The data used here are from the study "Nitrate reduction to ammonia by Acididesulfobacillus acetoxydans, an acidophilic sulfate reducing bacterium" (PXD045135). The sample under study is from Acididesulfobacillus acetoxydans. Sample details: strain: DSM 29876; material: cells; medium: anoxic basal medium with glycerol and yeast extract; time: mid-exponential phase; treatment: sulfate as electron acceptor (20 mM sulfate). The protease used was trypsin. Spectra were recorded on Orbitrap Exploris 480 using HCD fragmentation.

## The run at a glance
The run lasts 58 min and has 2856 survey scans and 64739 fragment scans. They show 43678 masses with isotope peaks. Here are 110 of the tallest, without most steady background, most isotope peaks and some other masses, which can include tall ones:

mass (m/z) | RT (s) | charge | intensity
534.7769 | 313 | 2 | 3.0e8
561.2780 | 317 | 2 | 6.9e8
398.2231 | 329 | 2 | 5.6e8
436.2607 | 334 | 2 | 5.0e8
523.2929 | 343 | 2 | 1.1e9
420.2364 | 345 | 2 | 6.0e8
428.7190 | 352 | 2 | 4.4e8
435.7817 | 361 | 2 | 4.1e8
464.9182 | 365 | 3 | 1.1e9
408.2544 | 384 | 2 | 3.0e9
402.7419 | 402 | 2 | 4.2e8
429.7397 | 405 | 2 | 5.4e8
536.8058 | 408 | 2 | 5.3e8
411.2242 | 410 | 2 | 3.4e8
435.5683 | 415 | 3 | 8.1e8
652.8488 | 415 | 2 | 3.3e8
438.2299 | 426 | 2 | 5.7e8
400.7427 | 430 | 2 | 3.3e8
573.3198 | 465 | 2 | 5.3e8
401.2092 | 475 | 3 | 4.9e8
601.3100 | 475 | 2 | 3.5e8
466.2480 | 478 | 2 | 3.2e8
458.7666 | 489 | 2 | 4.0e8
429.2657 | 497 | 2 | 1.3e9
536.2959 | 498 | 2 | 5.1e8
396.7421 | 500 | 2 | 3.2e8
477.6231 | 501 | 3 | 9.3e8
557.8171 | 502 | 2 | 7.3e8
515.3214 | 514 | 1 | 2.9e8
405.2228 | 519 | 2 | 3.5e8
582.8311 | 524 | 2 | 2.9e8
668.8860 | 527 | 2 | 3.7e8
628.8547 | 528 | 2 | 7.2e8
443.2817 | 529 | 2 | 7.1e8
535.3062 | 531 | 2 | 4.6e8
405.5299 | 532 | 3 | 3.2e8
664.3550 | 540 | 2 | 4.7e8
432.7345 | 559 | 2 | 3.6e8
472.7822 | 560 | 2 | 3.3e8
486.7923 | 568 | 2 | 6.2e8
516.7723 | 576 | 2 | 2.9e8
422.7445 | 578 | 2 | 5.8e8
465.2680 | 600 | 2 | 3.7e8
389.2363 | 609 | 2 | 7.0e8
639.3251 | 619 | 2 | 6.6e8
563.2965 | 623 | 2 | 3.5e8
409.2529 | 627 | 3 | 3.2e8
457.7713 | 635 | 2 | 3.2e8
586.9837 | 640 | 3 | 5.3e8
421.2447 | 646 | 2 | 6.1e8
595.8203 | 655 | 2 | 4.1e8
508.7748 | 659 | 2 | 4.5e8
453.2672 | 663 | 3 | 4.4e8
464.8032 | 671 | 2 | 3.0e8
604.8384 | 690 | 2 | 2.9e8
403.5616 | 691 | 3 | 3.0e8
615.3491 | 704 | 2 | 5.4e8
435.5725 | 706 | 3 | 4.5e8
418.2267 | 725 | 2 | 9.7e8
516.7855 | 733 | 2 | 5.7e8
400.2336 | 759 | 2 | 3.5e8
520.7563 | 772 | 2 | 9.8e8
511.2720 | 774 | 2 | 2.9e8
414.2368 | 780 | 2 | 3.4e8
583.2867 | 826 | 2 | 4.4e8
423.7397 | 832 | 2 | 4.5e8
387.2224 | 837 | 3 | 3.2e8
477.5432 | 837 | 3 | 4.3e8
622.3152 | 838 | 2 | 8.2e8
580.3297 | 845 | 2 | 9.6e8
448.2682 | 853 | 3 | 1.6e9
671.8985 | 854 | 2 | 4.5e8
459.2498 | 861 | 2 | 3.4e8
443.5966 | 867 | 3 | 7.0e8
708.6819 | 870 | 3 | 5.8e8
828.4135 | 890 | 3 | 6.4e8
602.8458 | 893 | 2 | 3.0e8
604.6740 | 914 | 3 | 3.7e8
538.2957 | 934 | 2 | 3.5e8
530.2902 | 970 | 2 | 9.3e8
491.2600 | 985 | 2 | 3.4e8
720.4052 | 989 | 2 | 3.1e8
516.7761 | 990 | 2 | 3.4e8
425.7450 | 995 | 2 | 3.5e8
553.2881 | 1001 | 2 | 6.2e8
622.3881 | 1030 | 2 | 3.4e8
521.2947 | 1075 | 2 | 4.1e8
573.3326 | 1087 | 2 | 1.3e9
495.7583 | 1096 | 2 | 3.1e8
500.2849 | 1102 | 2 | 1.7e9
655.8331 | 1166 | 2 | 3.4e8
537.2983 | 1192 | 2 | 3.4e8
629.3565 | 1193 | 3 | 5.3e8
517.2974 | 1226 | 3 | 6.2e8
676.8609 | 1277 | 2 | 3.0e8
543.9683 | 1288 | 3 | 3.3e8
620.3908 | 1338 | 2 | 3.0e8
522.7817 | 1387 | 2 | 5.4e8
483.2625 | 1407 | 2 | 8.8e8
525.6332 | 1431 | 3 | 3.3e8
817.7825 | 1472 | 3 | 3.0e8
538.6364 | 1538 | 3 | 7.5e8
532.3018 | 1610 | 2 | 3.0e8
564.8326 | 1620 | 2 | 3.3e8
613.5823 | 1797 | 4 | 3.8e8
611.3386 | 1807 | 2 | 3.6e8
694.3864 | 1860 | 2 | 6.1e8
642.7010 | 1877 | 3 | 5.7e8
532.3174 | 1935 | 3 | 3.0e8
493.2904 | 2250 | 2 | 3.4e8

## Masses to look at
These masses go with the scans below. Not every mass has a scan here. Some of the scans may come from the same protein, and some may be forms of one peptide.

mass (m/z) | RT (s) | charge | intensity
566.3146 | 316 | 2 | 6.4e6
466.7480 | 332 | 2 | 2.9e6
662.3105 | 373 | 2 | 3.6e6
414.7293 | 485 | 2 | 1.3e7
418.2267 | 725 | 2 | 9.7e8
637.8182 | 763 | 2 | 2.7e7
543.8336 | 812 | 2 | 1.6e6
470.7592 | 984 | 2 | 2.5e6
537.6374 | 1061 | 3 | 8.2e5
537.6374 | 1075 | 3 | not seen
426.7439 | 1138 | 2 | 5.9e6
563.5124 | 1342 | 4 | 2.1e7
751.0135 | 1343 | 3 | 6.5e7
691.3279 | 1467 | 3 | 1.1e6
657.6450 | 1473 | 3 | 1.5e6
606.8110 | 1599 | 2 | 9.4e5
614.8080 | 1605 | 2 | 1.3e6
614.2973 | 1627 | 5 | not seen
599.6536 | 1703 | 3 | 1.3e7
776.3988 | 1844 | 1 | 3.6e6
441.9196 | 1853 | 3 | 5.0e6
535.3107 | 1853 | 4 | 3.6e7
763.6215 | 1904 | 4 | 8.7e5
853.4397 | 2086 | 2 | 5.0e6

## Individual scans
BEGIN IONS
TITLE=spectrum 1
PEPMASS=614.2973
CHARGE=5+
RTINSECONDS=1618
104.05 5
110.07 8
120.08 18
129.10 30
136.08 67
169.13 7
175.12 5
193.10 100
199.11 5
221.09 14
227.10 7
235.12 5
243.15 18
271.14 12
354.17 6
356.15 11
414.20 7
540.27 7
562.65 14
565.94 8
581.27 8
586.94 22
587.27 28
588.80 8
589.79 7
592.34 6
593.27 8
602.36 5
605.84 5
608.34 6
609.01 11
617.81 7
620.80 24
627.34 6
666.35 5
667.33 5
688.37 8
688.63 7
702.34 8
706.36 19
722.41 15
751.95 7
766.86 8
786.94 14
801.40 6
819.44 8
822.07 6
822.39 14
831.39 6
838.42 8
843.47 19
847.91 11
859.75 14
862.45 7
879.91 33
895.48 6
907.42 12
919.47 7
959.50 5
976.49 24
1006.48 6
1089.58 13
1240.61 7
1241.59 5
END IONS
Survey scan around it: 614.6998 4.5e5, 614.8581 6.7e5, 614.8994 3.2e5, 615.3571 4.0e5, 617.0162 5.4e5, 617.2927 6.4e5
Explained peaks: 175.12: y1+ +R, 354.17: y5++, 907.42: y7+ +AE, 1006.48: y8+ +V, 1240.61: y10+ +PH, 620.80: y10++, 414.20: y10+++, 702.34: y11++ +Y, 766.86: y12++ +E, 831.39: y13++ +E, 879.91: y14++ +P, 586.94: y14+++, 822.07: y20+++, 859.75: y21+++ +I, 221.09: b2+ +GY, 588.80: y10-CH4SO++, 822.39: y13-H2O++, 847.91: y14-CH4SO++, 589.79: b12-H2O++, 193.10: a2+, 199.11: internal PE-CO, 227.10: internal PE, 235.12: internal PH, 271.14: internal GGGV, 356.15: internal PEE, 104.05: immonium M, 110.07: immonium H, 120.08: immonium F, 136.08: immonium Y, 587.27: y14+++ 13C
Ranked matches: {"GYGGGVIGRYTDLPEEYPHVAEFHTM(+15.99)R": 0.90}
Protein: Sulfite reductase (NADPH) (DEACI_0668, A0A8S0W6P1)

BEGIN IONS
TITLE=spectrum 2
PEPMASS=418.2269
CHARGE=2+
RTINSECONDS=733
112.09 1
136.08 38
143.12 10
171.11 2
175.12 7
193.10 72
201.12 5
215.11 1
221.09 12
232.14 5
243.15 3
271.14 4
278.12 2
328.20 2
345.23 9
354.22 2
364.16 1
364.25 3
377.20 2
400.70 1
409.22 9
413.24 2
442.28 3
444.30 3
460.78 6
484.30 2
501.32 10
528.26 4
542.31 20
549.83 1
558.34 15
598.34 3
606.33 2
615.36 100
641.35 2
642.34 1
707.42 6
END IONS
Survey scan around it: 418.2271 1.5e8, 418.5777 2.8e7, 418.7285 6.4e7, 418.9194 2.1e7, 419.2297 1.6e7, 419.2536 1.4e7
Explained peaks: 175.12: y1+ +R, 232.14: y2+ +G, 345.23: y3+ +I, 444.30: y4+ +V, 501.32: y5+ +G, 558.34: y6+ +G, 615.36: y7+ +G, 221.09: b2+ +GY, 278.12: b3+ +G, 215.11: y2-NH3+, 328.20: y3-NH3+, 193.10: a2+, 409.22: p-H2O++, 143.12: internal IG-CO, 171.11: internal IG, 271.14: internal GGGV, 112.09: immonium R-NH3, 136.08: immonium Y
Ranked matches: {"GYGGGVIGR": 0.99}
Protein: Sulfite reductase (NADPH) (DEACI_0668, A0A8S0W6P1)

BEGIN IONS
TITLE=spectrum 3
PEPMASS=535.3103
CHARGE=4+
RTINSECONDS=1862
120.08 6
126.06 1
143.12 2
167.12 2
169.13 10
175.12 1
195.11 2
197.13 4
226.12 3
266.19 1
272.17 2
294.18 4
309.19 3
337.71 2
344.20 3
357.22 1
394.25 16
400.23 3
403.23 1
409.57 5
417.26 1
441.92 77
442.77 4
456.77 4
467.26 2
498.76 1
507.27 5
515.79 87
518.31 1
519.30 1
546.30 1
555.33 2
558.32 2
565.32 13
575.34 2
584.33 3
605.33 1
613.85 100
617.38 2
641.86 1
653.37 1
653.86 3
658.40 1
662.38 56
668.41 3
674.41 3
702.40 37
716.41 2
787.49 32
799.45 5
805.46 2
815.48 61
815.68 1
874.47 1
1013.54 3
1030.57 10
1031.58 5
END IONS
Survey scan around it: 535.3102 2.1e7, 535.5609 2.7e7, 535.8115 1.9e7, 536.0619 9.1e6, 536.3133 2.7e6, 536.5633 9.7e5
Explained peaks: 175.12: y1+ +R, 272.17: y2+ +P, 575.34: y4+ +FR, 674.41: y5+ +V, 337.71: y5++, 805.46: y6+ +M, 403.23: y6++, 467.26: y7++ +Q, 1030.57: y8+ +P, 515.79: y8++, 344.20: y8+++, 565.32: y9++ +V, 613.85: y10++ +P, 409.57: y10+++, 662.38: y11++ +P, 441.92: y11+++, 417.26: b3+ +FLR, 546.30: b4+ +E, 702.40: b6+ +VG, 815.48: b7+ +L, 456.77: b8++ +P, 558.32: y4-NH3+, 1013.54: y8-NH3+, 507.27: y8-NH3++, 605.33: y10-NH3++, 653.86: y11-NH3++, 400.23: b3-NH3+, 518.31: a4+, 787.49: a7+, 167.12: internal PP-CO, 169.13: internal PV-CO, 195.11: internal PP, 197.13: internal PV, 226.12: internal PQ, 294.18: internal PPV, 120.08: immonium F
Ranked matches: {"FLREVGLPPVPQMVFRPR": 0.99}
Protein: Sulfite reductase (NADPH) (DEACI_0668, A0A8S0W6P1)

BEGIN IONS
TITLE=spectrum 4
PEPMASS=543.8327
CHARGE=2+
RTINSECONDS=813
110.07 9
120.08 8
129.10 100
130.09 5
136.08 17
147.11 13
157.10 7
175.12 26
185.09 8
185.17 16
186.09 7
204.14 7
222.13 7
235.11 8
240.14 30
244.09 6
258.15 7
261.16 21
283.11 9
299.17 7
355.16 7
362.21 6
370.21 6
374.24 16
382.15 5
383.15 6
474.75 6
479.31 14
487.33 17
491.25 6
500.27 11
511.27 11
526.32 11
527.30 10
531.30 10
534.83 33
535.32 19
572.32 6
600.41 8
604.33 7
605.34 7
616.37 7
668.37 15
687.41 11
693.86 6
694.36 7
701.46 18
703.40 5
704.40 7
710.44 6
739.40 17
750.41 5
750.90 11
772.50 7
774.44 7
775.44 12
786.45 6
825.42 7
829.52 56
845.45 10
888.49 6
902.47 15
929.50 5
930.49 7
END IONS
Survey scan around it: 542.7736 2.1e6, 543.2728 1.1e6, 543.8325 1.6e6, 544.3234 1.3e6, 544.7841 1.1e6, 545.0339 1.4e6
Explained peaks: 147.11: y1+ +K, 204.14: y2+ +G, 261.16: y3+ +G, 374.24: y4+ +L, 487.33: y5+ +L, 600.41: y6+ +I, 701.46: y7+ +T, 772.50: y8+ +A, 829.52: y9+ +G, 479.31: y10++ +K, 258.15: b2+ +EK, 129.10: y1-H2O+, 130.09: y1-NH3+, 240.14: b2-H2O+, 535.32: p-NH3++
Ranked matches: {"EKGATILLGGK": 0.99}
Protein: Sulfite reductase (NADPH) (DEACI_0668, A0A8S0W6P1)
Likely co-fragmented peptide: M(+15.99)YAVIETGGK, 2+, precursor 542.77. Ions: 362.21: y4+, 382.15: b3+, 491.25: y5+, 604.33: y6+, 703.40: y7+, 774.44: y8+

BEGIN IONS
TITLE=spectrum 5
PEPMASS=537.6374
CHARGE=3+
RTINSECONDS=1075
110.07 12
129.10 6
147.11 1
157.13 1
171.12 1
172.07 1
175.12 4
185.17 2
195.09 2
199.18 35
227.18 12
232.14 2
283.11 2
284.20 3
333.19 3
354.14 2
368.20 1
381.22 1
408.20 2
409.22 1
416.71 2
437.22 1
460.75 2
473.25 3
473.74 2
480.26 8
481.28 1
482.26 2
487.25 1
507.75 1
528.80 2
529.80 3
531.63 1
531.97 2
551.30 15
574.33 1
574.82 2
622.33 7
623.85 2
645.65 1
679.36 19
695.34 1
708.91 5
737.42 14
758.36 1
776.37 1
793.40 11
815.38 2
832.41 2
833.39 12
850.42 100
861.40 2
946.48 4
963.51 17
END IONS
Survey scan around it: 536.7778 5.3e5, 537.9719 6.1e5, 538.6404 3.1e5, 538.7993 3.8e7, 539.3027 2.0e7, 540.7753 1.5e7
Explained peaks: 175.12: y1+ +R, 232.14: y2+ +G, 574.33: y12++, 708.91: y15++ +GIV, 737.42: y16++ +G, 195.09: b2+ +HG, 531.63: p-H2O+++, 531.97: p-NH3+++, 110.07: immonium H, 574.82: y12++ 13C
Ranked matches: {"HGGIVGVRGYGGGVIGR": 0.90}
Protein: Sulfite reductase (NADPH) (DEACI_0668, A0A8S0W6P1)

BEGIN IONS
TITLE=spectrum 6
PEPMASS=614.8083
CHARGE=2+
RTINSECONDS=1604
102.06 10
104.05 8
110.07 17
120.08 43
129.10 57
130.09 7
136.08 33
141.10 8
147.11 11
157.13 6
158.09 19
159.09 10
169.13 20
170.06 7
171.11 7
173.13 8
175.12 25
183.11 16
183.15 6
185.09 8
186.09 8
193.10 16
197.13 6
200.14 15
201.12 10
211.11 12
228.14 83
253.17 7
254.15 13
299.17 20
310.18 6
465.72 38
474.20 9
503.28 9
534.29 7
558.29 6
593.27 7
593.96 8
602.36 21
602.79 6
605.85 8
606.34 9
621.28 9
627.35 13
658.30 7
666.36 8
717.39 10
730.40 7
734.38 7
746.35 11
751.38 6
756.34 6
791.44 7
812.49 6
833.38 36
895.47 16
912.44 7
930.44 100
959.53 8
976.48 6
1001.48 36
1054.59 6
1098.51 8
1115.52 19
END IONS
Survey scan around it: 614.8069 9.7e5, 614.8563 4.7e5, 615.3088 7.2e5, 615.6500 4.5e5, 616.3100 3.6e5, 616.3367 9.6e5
Explained peaks: 147.11: y1+ +K, 310.18: y2+ +Y, 746.35: y5+ +AW(+31.99)F, 833.38: y6+ +S, 930.44: y7+ +P, 465.72: y7++, 1001.48: y8+ +A, 1115.52: y9+ +N, 228.14: b2+ +IN, 299.17: b3+ +A, 129.10: y1-H2O+, 130.09: y1-NH3+, 912.44: y7-H2O+, 211.11: b2-NH3+, 200.14: a2+, 158.09: internal NA-CO, 185.09: internal PS, 186.09: internal NA, 474.20: internal PSAW(+31.99), 120.08: immonium F, 136.08: immonium Y, 159.09: immonium W
Ranked matches: {"INAPSAW(+31.99)FYK": 0.85}
Protein: Sulfite reductase (NADPH) (DEACI_0668, A0A8S0W6P1)

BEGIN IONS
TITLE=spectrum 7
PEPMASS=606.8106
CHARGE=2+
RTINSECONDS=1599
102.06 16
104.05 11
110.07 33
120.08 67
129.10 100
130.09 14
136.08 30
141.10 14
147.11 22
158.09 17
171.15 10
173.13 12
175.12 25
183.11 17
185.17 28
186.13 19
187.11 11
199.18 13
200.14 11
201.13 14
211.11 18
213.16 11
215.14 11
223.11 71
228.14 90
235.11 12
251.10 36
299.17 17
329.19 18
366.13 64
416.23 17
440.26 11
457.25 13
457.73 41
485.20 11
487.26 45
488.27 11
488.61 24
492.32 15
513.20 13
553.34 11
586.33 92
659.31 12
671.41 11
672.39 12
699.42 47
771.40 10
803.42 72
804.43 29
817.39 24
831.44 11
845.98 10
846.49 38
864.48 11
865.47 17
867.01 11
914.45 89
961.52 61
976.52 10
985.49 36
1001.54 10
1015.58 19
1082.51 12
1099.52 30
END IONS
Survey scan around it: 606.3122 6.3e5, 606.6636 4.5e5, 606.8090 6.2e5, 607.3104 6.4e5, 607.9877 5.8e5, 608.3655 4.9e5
Compared with scan 6, the neutral mass is about 16.00 Da lighter. Shared peaks include scan 6's b2+, b3+ and y1+. Moved by the same mass, divided by the ion's charge: scan 6's y6+ to 817.39, y7+ to 914.45, y7++ to 457.73, y8+ to 985.49, y9+ to 1099.52.
Explained peaks: 147.11: y1+ +K, 457.25: y3+ +FY, 659.31: y4+ +W(+15.99), 817.39: y6+ +SA, 914.45: y7+ +P, 457.73: y7++, 985.49: y8+ +A, 1099.52: y9+ +N, 228.14: b2+ +IN, 299.17: b3+ +A, 129.10: y1-H2O+, 130.09: y1-NH3+, 1082.51: y9-NH3+, 211.11: b2-NH3+, 200.14: a2+, 120.08: immonium F, 136.08: immonium Y
Ranked matches: {"INAPSAW(+15.99)FYK": 0.90}
Protein: Sulfite reductase (NADPH) (DEACI_0668, A0A8S0W6P1)

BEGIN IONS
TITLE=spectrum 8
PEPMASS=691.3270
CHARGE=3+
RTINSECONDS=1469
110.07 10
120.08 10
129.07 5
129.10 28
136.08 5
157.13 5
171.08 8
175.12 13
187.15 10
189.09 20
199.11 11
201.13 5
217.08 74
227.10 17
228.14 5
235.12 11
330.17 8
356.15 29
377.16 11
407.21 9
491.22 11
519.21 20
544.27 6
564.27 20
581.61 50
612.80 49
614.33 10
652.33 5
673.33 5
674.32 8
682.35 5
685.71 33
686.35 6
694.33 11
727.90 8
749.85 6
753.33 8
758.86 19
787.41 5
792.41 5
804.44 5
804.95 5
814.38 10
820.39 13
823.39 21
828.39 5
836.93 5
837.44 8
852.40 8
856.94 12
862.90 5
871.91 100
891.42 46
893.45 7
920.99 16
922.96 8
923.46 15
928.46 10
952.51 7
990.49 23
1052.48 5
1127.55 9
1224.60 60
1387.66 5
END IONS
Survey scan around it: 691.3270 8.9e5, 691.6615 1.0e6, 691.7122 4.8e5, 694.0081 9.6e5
Explained peaks: 175.12: y1+ +R, 407.21: y3+ +TM, 544.27: y4+ +H, 820.39: y6+ +EF, 891.42: y7+ +A, 990.49: y8+ +V, 1127.55: y9+ +H, 564.27: y9++, 1224.60: y10+ +P, 612.80: y10++, 1387.66: y11+ +Y, 694.33: y11++, 758.86: y12++ +E, 823.39: y13++ +E, 871.91: y14++ +P, 581.61: y14+++, 217.08: b2+ +TD, 330.17: b3+ +L, 673.33: y5-H2O+, 749.85: y12-H2O++, 814.38: y13-H2O++, 862.90: y14-H2O++, 189.09: a2+, 199.11: internal PE-CO, 227.10: internal PE, 235.12: internal PH, 356.15: internal PEE, 519.21: internal PEEY, 753.33: internal PEEYPH, 110.07: immonium H, 120.08: immonium F, 136.08: immonium Y
Ranked matches: {"TDLPEEYPHVAEFHTMR": 0.99}
Protein: Sulfite reductase (NADPH) (DEACI_0668, A0A8S0W6P1)

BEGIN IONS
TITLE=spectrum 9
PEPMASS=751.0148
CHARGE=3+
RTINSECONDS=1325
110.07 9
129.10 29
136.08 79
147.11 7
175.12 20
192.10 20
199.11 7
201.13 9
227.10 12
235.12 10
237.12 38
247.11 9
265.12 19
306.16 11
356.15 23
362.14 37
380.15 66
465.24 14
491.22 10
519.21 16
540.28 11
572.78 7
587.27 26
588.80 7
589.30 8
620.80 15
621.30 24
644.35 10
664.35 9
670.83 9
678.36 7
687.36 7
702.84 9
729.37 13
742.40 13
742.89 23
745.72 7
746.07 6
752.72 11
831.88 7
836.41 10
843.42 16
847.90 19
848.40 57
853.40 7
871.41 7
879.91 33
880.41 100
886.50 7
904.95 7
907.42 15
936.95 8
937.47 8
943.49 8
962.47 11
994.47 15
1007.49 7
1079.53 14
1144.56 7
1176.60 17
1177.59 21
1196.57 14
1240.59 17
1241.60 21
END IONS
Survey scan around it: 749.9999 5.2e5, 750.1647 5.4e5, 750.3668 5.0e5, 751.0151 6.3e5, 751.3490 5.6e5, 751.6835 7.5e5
Compared with scan 1, the neutral mass is about 816.43 Da lighter. Recurring here: scan 1's y1+, y7+, y10+, y10++ and y14++.
Explained peaks: 175.12: y1+ +R, 907.42: y7+, 1240.59: y10+ +PHV, 620.80: y10++, 879.91: y14++, 265.12: b2+ +YT, 380.15: b3+ +D, 843.42: y7-CH4SO+, 1176.60: y10-CH4SO+, 588.80: y10-CH4SO++, 847.90: y14-CH4SO++, 247.11: b2-H2O+, 362.14: b3-H2O+, 237.12: a2+, 356.15: internal PEE, 519.21: internal PEEY, 110.07: immonium H, 136.08: immonium Y, 589.30: y10-CH4SO++ 13C, 1177.59: y10-CH4SO+ 13C, 1241.60: y10+ 13C
Ranked matches: {"YTDLPEEYPHVAEFHTM(+15.99)R": 0.90}
Protein: Sulfite reductase (NADPH) (DEACI_0668, A0A8S0W6P1)

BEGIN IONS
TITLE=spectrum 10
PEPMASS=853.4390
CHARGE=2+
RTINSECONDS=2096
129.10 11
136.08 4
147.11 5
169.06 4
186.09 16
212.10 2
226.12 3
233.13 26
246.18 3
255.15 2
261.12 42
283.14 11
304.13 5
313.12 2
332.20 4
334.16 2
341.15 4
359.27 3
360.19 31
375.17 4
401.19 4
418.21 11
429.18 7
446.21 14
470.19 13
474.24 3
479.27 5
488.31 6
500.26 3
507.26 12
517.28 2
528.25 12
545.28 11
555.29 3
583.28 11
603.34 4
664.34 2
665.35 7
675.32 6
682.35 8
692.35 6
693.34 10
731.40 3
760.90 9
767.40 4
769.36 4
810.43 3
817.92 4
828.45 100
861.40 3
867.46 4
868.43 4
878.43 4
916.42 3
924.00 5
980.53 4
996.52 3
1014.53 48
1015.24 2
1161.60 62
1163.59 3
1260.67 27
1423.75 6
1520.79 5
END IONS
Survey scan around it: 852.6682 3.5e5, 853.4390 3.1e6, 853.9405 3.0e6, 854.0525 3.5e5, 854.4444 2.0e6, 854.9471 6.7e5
Explained peaks: 147.11: y1+ +K, 246.18: y2+ +V, 359.27: y3+ +I, 488.31: y4+ +E, 603.34: y5+ +D, 731.40: y6+ +Q, 828.45: y7+ +P, 1014.53: y8+ +W, 1161.60: y9+ +F, 1260.67: y10+ +V, 1423.75: y11+ +Y, 1520.79: y12+ +P, 760.90: y12++, 817.92: y13++ +N, 186.09: b2+ +AN, 283.14: b3+ +P, 446.21: b4+ +Y, 545.28: b5+ +V, 692.35: b6+ +F, 878.43: b7+ +W, 129.10: y1-H2O+, 810.43: y7-H2O+, 996.52: y8-H2O+, 169.06: b2-NH3+, 429.18: b4-NH3+, 528.25: b5-NH3+, 675.32: b6-NH3+, 861.40: b7-NH3+, 255.15: a3+, 418.21: a4+, 517.28: a5+, 664.34: a6+, 212.10: internal NP, 226.12: internal PQ, 233.13: internal PY-CO, 261.12: internal PY, 334.16: internal FW, 341.15: internal PQD, 360.19: internal PYV, 375.17: internal NPY, 470.19: internal PQDE, 474.24: internal NPYV, 507.26: internal PYVF, 583.28: internal PQDEI, 682.35: internal PQDEIV, 693.34: internal PYVFW, 136.08: immonium Y
Ranked matches: {"ANPYVFWPQDEIVK": 0.99}
Protein: Sulfite reductase (NADPH) (DEACI_0668, A0A8S0W6P1)

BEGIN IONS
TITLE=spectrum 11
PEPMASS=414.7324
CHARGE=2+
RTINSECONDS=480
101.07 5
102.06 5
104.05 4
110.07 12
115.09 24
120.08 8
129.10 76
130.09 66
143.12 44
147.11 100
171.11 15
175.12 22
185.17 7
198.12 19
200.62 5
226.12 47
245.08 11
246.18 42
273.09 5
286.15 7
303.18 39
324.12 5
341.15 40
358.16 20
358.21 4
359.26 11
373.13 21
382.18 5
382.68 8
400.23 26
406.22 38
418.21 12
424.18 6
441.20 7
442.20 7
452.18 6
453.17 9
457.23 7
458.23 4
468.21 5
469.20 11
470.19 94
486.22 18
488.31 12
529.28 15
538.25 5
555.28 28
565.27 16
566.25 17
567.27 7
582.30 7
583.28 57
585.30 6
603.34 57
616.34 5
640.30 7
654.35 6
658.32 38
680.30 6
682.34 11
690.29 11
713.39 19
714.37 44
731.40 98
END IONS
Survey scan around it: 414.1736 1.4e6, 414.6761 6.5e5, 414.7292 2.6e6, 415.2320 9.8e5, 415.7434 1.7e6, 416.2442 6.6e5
Compared with scan 10, the neutral mass is about 877.41 Da lighter. Recurring here: that scan's y1+, y2+, y3+, y4+, y5+ and y6+.
Explained peaks: 147.11: y1+ +K, 246.18: y2+ +V, 359.26: y3+ +I, 488.31: y4+ +E, 603.34: y5+ +D, 731.40: y6+ +Q, 226.12: b2+ +PQ, 341.15: b3+ +D, 470.19: b4+ +E, 583.28: b5+ +I, 682.34: b6+ +V, 129.10: y1-H2O+, 130.09: y1-NH3+, 713.39: y6-H2O+, 714.37: y6-NH3+, 324.12: b3-NH3+, 452.18: b4-H2O+, 453.17: b4-NH3+, 566.25: b5-NH3+, 198.12: a2+, 442.20: a4+, 555.28: a5+, 654.35: a6+, 406.22: p-NH3++, 245.08: internal DE, 358.16: internal DEI, 373.13: internal QDE, 457.23: internal DEIV, 486.22: internal QDEI, 101.07: immonium Q, 102.06: immonium E
Ranked matches: {"PQDEIVK": 0.90}
Protein: Sulfite reductase (NADPH) (DEACI_0668, A0A8S0W6P1)

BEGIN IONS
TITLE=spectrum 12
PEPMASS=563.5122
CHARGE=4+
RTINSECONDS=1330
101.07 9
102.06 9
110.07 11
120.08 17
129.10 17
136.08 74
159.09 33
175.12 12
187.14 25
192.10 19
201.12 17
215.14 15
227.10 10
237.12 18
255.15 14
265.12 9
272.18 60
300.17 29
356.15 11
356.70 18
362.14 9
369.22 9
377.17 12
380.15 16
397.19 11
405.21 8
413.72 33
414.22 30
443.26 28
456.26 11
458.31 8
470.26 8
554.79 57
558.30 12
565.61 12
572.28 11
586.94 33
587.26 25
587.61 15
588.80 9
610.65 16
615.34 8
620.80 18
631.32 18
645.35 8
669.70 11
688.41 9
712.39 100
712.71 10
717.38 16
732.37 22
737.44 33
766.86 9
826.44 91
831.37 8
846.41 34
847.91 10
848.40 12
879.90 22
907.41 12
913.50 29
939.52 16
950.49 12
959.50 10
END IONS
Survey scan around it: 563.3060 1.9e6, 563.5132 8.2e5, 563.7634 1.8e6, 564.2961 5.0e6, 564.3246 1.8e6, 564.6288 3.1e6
Same neutral mass as scan 9, in a different charge state and at about the same time. Recurring here: scan 9's b2+, b3+, y1+, y7+, y10++ and y14++.
Explained peaks: 175.12: y1+ +R, 907.41: y7+, 572.28: y9++ +HV, 620.80: y10++ +P, 766.86: y12++ +EY, 831.37: y13++ +E, 879.90: y14++ +P, 586.94: y14+++, 265.12: b2+ +YT, 380.15: b3+ +D, 588.80: y10-CH4SO++, 847.91: y14-CH4SO++, 362.14: b3-H2O+, 237.12: a2+, 356.15: internal PEE, 102.06: immonium E, 110.07: immonium H, 120.08: immonium F, 136.08: immonium Y, 848.40: y14-CH4SO++ 13C
Ranked matches: {"YTDLPEEYPHVAEFHTM(+15.99)R": 0.99}
Protein: Sulfite reductase (NADPH) (DEACI_0668, A0A8S0W6P1)

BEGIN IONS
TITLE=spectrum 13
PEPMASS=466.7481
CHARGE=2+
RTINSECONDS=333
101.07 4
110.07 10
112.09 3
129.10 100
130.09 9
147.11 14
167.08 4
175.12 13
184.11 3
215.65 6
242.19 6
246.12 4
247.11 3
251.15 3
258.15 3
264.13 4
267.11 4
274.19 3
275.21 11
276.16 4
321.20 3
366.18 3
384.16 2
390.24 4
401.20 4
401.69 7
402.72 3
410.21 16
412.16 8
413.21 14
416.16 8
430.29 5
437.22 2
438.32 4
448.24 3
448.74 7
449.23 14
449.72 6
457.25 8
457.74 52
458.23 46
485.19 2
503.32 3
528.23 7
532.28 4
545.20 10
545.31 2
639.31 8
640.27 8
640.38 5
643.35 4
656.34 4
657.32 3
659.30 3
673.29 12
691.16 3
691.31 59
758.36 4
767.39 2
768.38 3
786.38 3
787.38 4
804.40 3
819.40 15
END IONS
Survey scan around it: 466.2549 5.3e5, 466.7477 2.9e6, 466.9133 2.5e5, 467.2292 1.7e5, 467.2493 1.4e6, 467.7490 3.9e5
Explained peaks: 147.11: y1+ +K, 276.16: y2+ +E, 413.21: y3+ +H, 528.23: y4+ +D, 691.31: y5+ +Y, 819.40: y6+ +K, 410.21: y6++, 242.19: b2+ +LK, 786.38: b6+, 129.10: y1-H2O+, 130.09: y1-NH3+, 258.15: y2-H2O+, 673.29: y5-H2O+, 401.20: y6-H2O++, 401.69: y6-NH3++, 768.38: b6-H2O+, 457.74: p-H2O++, 458.23: p-NH3++, 267.11: internal HE, 416.16: internal YDH, 545.20: internal YDHE, 110.07: immonium H
Ranked matches: {"LKYDHEK": 0.99}
Protein: Sulfite reductase (NADPH) (DEACI_0668, A0A8S0W6P1)

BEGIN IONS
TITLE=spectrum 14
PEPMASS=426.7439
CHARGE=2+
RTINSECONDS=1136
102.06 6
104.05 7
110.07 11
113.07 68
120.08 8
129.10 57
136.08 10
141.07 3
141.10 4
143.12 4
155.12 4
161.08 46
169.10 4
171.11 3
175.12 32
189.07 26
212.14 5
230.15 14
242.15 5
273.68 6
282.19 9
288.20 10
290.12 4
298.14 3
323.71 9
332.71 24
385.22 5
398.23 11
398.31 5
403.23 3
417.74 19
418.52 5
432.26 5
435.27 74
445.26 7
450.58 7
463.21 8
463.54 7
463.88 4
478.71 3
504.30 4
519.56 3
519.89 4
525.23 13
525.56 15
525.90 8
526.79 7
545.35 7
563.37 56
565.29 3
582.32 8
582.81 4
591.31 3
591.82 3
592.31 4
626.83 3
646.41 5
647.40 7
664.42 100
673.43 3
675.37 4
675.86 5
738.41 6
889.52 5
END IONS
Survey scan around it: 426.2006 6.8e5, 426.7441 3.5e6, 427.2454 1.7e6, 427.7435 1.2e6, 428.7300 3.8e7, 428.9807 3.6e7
Explained peaks: 175.12: y1+ +R, 288.20: y2+ +L, 435.27: y3+ +F, 563.37: y4+ +K, 282.19: y4++, 664.42: y5+ +T, 332.71: y5++, 398.23: y6++ +M, 189.07: b2+ +GM, 290.12: b3+ +T, 565.29: b5+ +KF, 273.68: y4-NH3++, 646.41: y5-H2O+, 323.71: y5-H2O++, 161.08: a2+, 417.74: p-H2O++, 212.14: internal TK-H2O, 230.15: internal TK, 104.05: immonium M, 120.08: immonium F
Ranked matches: {"GMTKFLR": 0.99}
Protein: Sulfite reductase (NADPH) (DEACI_0668, A0A8S0W6P1)

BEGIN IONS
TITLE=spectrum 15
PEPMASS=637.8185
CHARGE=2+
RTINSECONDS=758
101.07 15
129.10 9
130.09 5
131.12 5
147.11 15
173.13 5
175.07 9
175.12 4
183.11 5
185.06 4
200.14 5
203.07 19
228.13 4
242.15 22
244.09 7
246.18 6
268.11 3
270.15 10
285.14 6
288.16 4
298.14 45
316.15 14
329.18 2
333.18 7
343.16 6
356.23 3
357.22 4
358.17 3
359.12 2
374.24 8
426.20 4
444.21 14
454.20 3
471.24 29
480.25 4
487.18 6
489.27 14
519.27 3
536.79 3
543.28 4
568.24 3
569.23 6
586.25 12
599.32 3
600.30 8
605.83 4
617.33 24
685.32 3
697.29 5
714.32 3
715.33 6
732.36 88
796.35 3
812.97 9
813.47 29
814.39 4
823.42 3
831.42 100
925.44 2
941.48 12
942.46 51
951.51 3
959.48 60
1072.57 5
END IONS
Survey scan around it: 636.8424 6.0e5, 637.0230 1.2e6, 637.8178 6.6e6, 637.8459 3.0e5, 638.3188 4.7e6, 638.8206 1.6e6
Explained peaks: 147.11: y1+ +K, 246.18: y2+ +V, 374.24: y3+ +Q, 489.27: y4+ +D, 617.33: y5+ +Q, 732.36: y6+ +D, 831.42: y7+ +V, 959.48: y8+ +Q, 480.25: y8++, 1072.57: y9+ +I, 536.79: y9++, 203.07: b2+ +DS, 316.15: b3+ +I, 444.21: b4+ +Q, 543.28: b5+ +V, 129.10: y1-H2O+, 130.09: y1-NH3+, 356.23: y3-H2O+, 357.22: y3-NH3+, 599.32: y5-H2O+, 600.30: y5-NH3+, 715.33: y6-NH3+, 358.17: y6-NH3++, 941.48: y8-H2O+, 942.46: y8-NH3+, 471.24: y8-H2O++, 185.06: b2-H2O+, 298.14: b3-H2O+, 426.20: b4-H2O+, 175.07: a2+, 288.16: a3+, 200.14: internal QV-CO, 228.13: internal QV, 242.15: internal IQ, 244.09: internal DQ, 329.18: internal SIQ, 343.16: internal QVD, 359.12: internal DQD, 487.18: internal DQDQ, 101.07: immonium Q
Ranked matches: {"DSIQVDQDQVK": 0.99}
Protein: Sulfite reductase (NADPH) (DEACI_0668, A0A8S0W6P1)

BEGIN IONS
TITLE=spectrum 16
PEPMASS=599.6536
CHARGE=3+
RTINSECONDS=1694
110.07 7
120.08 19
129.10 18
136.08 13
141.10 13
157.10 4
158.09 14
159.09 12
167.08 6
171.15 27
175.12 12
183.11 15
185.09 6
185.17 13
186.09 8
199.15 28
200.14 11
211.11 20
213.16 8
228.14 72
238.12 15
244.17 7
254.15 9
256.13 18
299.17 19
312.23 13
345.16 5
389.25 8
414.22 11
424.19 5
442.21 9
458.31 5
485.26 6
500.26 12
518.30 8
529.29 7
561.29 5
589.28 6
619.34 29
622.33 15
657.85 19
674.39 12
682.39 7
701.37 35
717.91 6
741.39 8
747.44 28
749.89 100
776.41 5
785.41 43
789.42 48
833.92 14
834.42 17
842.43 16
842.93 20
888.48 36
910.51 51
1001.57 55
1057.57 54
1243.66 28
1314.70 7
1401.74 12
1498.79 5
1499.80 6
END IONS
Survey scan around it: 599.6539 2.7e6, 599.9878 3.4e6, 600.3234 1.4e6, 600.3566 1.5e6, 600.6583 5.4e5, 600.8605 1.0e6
Against scan 6, this peptide measures about 568.34 Da heavier. Shared peaks include scan 6's b2+ and b3+. Shifted by that mass, divided by the ion's charge: scan 6's y5+ to 1314.70 (y10+ here), y7+ to 1498.79 (y12+ here), y7++ to 749.89 (y12++ here).
Explained peaks: 175.12: y1+ +R, 389.25: y3+ +TL, 518.30: y4+ +E, 619.34: y5+ +T, 747.44: y6+ +K, 910.51: y7+ +Y, 1057.57: y8+ +F, 529.29: y8++, 1243.66: y9+ +W, 622.33: y9++, 1314.70: y10+ +A, 657.85: y10++, 701.37: y11++ +S, 1498.79: y12+ +P, 749.89: y12++, 500.26: y12+++, 785.41: y13++ +A, 842.43: y14++ +N, 228.14: b2+ +IN, 299.17: b3+ +A, 158.09: y1-NH3+, 741.39: y12-NH3++, 776.41: y13-H2O++, 833.92: y14-NH3++, 211.11: b2-NH3+, 200.14: a2+, 157.10: internal PS-CO, 167.08: internal PS-H2O, 185.09: internal PS, 186.09: internal NA, 238.12: internal APS-H2O, 256.13: internal APS, 345.16: internal SAW, 442.21: internal PSAW, 589.28: internal PSAWF, 120.08: immonium F, 136.08: immonium Y, 159.09: immonium W, 834.42: y14-NH3++ 13C, 842.93: y14++ 13C, 1499.80: y12+ 13C
Ranked matches: {"INAPSAWFYKTETLR": 0.99}
Protein: Sulfite reductase (NADPH) (DEACI_0668, A0A8S0W6P1)
Likely co-fragmented peptide: VVLVDTDIGLR, 2+, precursor 600.36. Ions: 199.15: b2+, 312.23: b3+, 458.31: y4+, 674.39: y6+, 789.42: y7+, 888.48: y8+, 1001.57: y9+

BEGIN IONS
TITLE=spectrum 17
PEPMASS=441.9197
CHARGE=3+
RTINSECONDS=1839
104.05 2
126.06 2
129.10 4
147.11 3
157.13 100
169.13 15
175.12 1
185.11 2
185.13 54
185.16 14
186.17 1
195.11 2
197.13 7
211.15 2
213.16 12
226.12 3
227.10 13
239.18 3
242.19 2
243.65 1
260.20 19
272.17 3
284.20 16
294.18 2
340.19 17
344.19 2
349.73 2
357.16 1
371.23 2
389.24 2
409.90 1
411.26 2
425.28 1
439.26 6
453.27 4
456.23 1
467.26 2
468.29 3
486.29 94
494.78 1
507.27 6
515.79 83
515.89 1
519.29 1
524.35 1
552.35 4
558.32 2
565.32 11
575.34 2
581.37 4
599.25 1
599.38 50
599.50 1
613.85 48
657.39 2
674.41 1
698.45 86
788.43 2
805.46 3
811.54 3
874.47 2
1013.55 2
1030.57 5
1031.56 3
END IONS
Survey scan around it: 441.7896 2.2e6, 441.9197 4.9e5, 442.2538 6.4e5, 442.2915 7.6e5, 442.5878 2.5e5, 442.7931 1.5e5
Against scan 3, the neutral mass is about 814.47 Da lighter. The two peak together, so the shorter may have broken off the longer in the ion source. The peaks in common include that scan's y5+, y6+, y7++, y8+, y8++, y8+++, y9++ and y10++.
Explained peaks: 175.12: y1+ +R, 272.17: y2+ +P, 575.34: y4+ +FR, 674.41: y5+ +V, 805.46: y6+ +M, 467.26: y7++ +Q, 1030.57: y8+ +P, 515.79: y8++, 344.19: y8+++, 565.32: y9++ +V, 613.85: y10++ +P, 195.11: b2+ +PP, 294.18: b3+ +V, 519.29: b5+ +PQ, 558.32: y4-NH3+, 657.39: y5-NH3+, 788.43: y6-NH3+, 1013.55: y8-NH3+, 507.27: y8-NH3++, 357.16: internal PQM, 456.23: internal VPQM, 104.05: immonium M
Ranked matches: {"PPVPQMVFRPR": 0.99}
Protein: Sulfite reductase (NADPH) (DEACI_0668, A0A8S0W6P1)

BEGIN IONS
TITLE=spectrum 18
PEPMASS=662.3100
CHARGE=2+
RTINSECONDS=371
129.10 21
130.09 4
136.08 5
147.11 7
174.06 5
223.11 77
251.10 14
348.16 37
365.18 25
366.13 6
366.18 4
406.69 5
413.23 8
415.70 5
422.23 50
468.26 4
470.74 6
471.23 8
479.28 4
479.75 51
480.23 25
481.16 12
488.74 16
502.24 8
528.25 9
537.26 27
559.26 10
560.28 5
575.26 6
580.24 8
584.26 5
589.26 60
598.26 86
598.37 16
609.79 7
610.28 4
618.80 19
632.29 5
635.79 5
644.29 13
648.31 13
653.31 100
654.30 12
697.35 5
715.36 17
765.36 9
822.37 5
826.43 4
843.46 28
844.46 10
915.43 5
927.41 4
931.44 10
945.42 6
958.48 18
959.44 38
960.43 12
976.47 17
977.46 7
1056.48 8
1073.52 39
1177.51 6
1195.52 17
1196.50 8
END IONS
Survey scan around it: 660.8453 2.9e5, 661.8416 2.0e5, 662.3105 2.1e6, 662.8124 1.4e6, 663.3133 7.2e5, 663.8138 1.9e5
Explained peaks: 147.11: y1+ +K, 365.18: y2+ +W(+31.99), 502.24: y3+ +H, 559.26: y4+ +G, 715.36: y5+ +R, 843.46: y6+ +K, 422.23: y6++, 958.48: y7+ +D, 479.75: y7++, 1073.52: y8+ +D, 537.26: y8++, 618.80: y9++ +Y, 251.10: b2+ +SY, 366.13: b3+ +D, 481.16: b4+ +D, 765.36: b6+ +KR, 822.37: b7+ +G, 959.44: b8+ +H, 480.23: b8++, 1177.51: b9+ +W(+31.99), 589.26: b9++, 129.10: y1-H2O+, 130.09: y1-NH3+, 348.16: y2-NH3+, 826.43: y6-NH3+, 470.74: y7-H2O++, 471.23: y7-NH3++, 1056.48: y8-NH3+, 528.25: y8-H2O++, 609.79: y9-H2O++, 610.28: y9-NH3++, 580.24: b9-H2O++, 223.11: a2+, 931.44: a8+, 653.31: p-H2O++, 479.28: internal KRGH, 136.08: immonium Y
Ranked matches: {"SYDDKRGHW(+31.99)K": 0.90}
Protein: Sulfite reductase (NADPH) (DEACI_0668, A0A8S0W6P1)

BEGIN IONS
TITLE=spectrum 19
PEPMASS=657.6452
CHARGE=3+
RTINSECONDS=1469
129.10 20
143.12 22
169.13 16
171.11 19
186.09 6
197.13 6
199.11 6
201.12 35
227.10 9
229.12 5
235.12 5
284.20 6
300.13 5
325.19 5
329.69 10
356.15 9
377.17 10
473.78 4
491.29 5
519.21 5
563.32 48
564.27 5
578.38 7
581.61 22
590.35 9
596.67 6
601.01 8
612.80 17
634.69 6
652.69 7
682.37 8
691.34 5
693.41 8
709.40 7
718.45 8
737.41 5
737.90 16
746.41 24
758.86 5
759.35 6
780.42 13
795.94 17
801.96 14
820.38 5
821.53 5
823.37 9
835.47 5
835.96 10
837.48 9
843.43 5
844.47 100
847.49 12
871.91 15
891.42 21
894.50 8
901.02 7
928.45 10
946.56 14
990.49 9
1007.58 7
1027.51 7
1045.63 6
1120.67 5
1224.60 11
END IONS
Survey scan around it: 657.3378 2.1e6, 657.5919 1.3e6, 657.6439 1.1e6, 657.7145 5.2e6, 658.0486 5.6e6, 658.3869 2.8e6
Compared with scan 8, this peptide measures about 101.05 Da lighter. Recurring here: scan 8's y8+, y9++, y10+, y10++, y12++, y13++, y14++ and y14+++. Shifted by that mass: scan 8's b3+ to 229.12 (b2+ here).
Explained peaks: 691.34: y5+, 820.38: y6+ +E, 891.42: y7+ +A, 990.49: y8+ +V, 564.27: y9++ +H, 1224.60: y10+ +P, 612.80: y10++, 758.86: y12++ +EY, 823.37: y13++ +E, 871.91: y14++ +P, 581.61: y14+++, 928.45: y15++ +L, 229.12: b2+ +DL, 201.12: a2+, 356.15: internal PEE, 519.21: internal PEEY
Ranked matches: {"DLPEEYPHVAEFHTMR": 0.99}
Protein: Sulfite reductase (NADPH) (DEACI_0668, A0A8S0W6P1)

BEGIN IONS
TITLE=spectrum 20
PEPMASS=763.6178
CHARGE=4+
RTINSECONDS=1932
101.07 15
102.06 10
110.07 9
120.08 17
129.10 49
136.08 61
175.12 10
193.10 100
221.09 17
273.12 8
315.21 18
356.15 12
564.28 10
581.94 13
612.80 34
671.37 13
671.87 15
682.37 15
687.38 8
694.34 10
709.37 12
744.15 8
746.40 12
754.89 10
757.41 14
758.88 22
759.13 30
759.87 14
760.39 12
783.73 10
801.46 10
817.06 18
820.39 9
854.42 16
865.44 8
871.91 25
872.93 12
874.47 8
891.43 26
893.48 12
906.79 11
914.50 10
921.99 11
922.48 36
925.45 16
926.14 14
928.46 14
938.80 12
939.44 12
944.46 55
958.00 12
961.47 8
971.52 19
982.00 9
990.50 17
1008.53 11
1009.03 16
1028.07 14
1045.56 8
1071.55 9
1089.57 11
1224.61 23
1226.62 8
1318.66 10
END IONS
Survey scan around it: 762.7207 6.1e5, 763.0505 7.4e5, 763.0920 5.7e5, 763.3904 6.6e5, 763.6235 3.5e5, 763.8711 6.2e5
Against scan 1, the neutral mass is about 16.01 Da lighter. Shared peaks include scan 1's b2+ and y1+. Moved by the same mass, divided by the ion's charge: that scan's y7+ to 891.43, y10+ to 1224.61, y10++ to 612.80, y11++ to 694.34, y14++ to 871.91.
Explained peaks: 175.12: y1+ +R, 820.39: y6+, 891.43: y7+ +A, 990.50: y8+ +V, 564.28: y9++ +H, 1224.61: y10+ +P, 612.80: y10++, 694.34: y11++ +Y, 871.91: y14++ +PEE, 928.46: y15++ +L, 854.42: y21+++, 925.45: y24+++ +GGV, 944.46: y25+++ +G, 221.09: b2+ +GY, 759.87: b15-NH3++, 193.10: a2+, 759.13: p-H2O++++, 102.06: immonium E, 110.07: immonium H, 120.08: immonium F, 136.08: immonium Y
Ranked matches: {"GYGGGVIGRYTDLPEEYPHVAEFHTMR": 0.90}
Protein: Sulfite reductase (NADPH) (DEACI_0668, A0A8S0W6P1)

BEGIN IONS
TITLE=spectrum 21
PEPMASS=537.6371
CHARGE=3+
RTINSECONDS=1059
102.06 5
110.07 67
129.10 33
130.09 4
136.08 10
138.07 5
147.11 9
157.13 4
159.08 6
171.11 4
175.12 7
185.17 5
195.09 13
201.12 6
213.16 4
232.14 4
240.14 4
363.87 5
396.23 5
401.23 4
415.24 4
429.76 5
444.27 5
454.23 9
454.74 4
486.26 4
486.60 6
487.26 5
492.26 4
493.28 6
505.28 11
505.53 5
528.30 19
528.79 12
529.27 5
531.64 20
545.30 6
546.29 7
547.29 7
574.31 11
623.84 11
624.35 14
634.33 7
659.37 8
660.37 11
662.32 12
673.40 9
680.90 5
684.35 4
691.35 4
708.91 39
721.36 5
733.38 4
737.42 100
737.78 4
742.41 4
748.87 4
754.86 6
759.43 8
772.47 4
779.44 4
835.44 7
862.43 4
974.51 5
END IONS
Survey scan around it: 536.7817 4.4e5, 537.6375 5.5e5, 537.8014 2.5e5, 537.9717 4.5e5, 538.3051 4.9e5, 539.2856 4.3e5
The same precursor as scan 5 and at about the same time. Shared peaks include that scan's b2+, y1+, y2+, y12++, y15++ and y16++.
Explained peaks: 175.12: y1+ +R, 232.14: y2+ +G, 835.44: y9+, 574.31: y12++ +GVR, 623.84: y13++ +V, 708.91: y15++ +GI, 737.42: y16++ +G, 195.09: b2+ +HG, 974.51: y10-NH3+, 759.43: b8-NH3+, 547.29: b12-NH3++, 531.64: p-H2O+++, 171.11: internal GI, 185.17: internal IV-CO, 213.16: internal IV, 110.07: immonium H, 136.08: immonium Y
Ranked matches: {"HGGIVGVRGYGGGVIGR": 0.90}
Protein: Sulfite reductase (NADPH) (DEACI_0668, A0A8S0W6P1)

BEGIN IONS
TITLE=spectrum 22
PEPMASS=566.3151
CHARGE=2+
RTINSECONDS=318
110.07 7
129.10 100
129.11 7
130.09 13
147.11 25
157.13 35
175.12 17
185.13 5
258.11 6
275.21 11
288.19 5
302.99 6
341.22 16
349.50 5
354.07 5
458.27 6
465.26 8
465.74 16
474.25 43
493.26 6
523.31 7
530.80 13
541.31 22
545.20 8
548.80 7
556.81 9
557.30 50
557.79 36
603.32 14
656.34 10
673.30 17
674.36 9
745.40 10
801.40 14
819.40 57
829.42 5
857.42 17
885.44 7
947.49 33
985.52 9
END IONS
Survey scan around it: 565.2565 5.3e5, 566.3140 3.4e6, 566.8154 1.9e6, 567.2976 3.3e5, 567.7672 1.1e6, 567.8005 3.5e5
Explained peaks: 147.11: y1+ +K, 275.21: y2+ +K, 541.31: y4+ +HE, 656.34: y5+ +D, 819.40: y6+ +Y, 947.49: y7+ +K, 474.25: y7++, 530.80: y8++ +L, 185.13: b2+ +AL, 857.42: b7+, 985.52: b8+ +K, 493.26: b8++, 129.10: y1-H2O+, 130.09: y1-NH3+, 523.31: y4-H2O+, 801.40: y6-H2O+, 465.26: y7-H2O++, 465.74: y7-NH3++, 157.13: a2+, 557.30: p-H2O++, 557.79: p-NH3++, 545.20: internal YDHE, 110.07: immonium H
Ranked matches: {"ALKYDHEKK": 0.99}
Protein: Sulfite reductase (NADPH) (DEACI_0668, A0A8S0W6P1)

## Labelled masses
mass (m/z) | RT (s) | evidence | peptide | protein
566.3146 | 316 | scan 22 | ALKYDHEKK | Sulfite reductase (NADPH) (A0A8S0W6P1)
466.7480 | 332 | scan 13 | LKYDHEK | Sulfite reductase (NADPH) (A0A8S0W6P1)
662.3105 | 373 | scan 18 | SYDDKRGHW(+31.99)K | Sulfite reductase (NADPH) (A0A8S0W6P1)
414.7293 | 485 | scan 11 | PQDEIVK | Sulfite reductase (NADPH) (A0A8S0W6P1)
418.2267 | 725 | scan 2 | GYGGGVIGR | Sulfite reductase (NADPH) (A0A8S0W6P1)
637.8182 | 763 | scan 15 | DSIQVDQDQVK | Sulfite reductase (NADPH) (A0A8S0W6P1)
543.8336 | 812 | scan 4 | EKGATILLGGK | Sulfite reductase (NADPH) (A0A8S0W6P1)
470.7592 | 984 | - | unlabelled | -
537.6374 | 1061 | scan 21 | HGGIVGVRGYGGGVIGR | Sulfite reductase (NADPH) (A0A8S0W6P1)
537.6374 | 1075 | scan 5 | HGGIVGVRGYGGGVIGR | Sulfite reductase (NADPH) (A0A8S0W6P1)
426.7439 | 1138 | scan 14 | GMTKFLR | Sulfite reductase (NADPH) (A0A8S0W6P1)
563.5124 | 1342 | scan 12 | YTDLPEEYPHVAEFHTM(+15.99)R | Sulfite reductase (NADPH) (A0A8S0W6P1)
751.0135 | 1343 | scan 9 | YTDLPEEYPHVAEFHTM(+15.99)R | Sulfite reductase (NADPH) (A0A8S0W6P1)
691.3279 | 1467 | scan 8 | TDLPEEYPHVAEFHTMR | Sulfite reductase (NADPH) (A0A8S0W6P1)
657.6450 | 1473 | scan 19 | DLPEEYPHVAEFHTMR | Sulfite reductase (NADPH) (A0A8S0W6P1)
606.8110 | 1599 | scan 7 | INAPSAW(+15.99)FYK | Sulfite reductase (NADPH) (A0A8S0W6P1)
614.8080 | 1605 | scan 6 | INAPSAW(+31.99)FYK | Sulfite reductase (NADPH) (A0A8S0W6P1)
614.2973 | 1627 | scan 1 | GYGGGVIGRYTDLPEEYPHVAEFHTM(+15.99)R | Sulfite reductase (NADPH) (A0A8S0W6P1)
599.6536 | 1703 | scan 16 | INAPSAWFYKTETLR | Sulfite reductase (NADPH) (A0A8S0W6P1)
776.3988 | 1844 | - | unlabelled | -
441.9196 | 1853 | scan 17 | PPVPQMVFRPR | Sulfite reductase (NADPH) (A0A8S0W6P1)
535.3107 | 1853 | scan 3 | FLREVGLPPVPQMVFRPR | Sulfite reductase (NADPH) (A0A8S0W6P1)
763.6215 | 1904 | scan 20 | GYGGGVIGRYTDLPEEYPHVAEFHTMR | Sulfite reductase (NADPH) (A0A8S0W6P1)
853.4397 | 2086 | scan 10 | ANPYVFWPQDEIVK | Sulfite reductase (NADPH) (A0A8S0W6P1)

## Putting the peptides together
- Scans 1, 2, 3, 4, 5, 6, 7, 8, 9, 10, 11, 12, 13, 14, 15, 16, 17, 18, 19, 20, 21 and 22: 18 peptides of Sulfite reductase (NADPH) (DEACI_0668, A0A8S0W6P1). These scans cover residues 44-103, 228-238, 259-267, 295-305 and 360-395 of its 395 residues.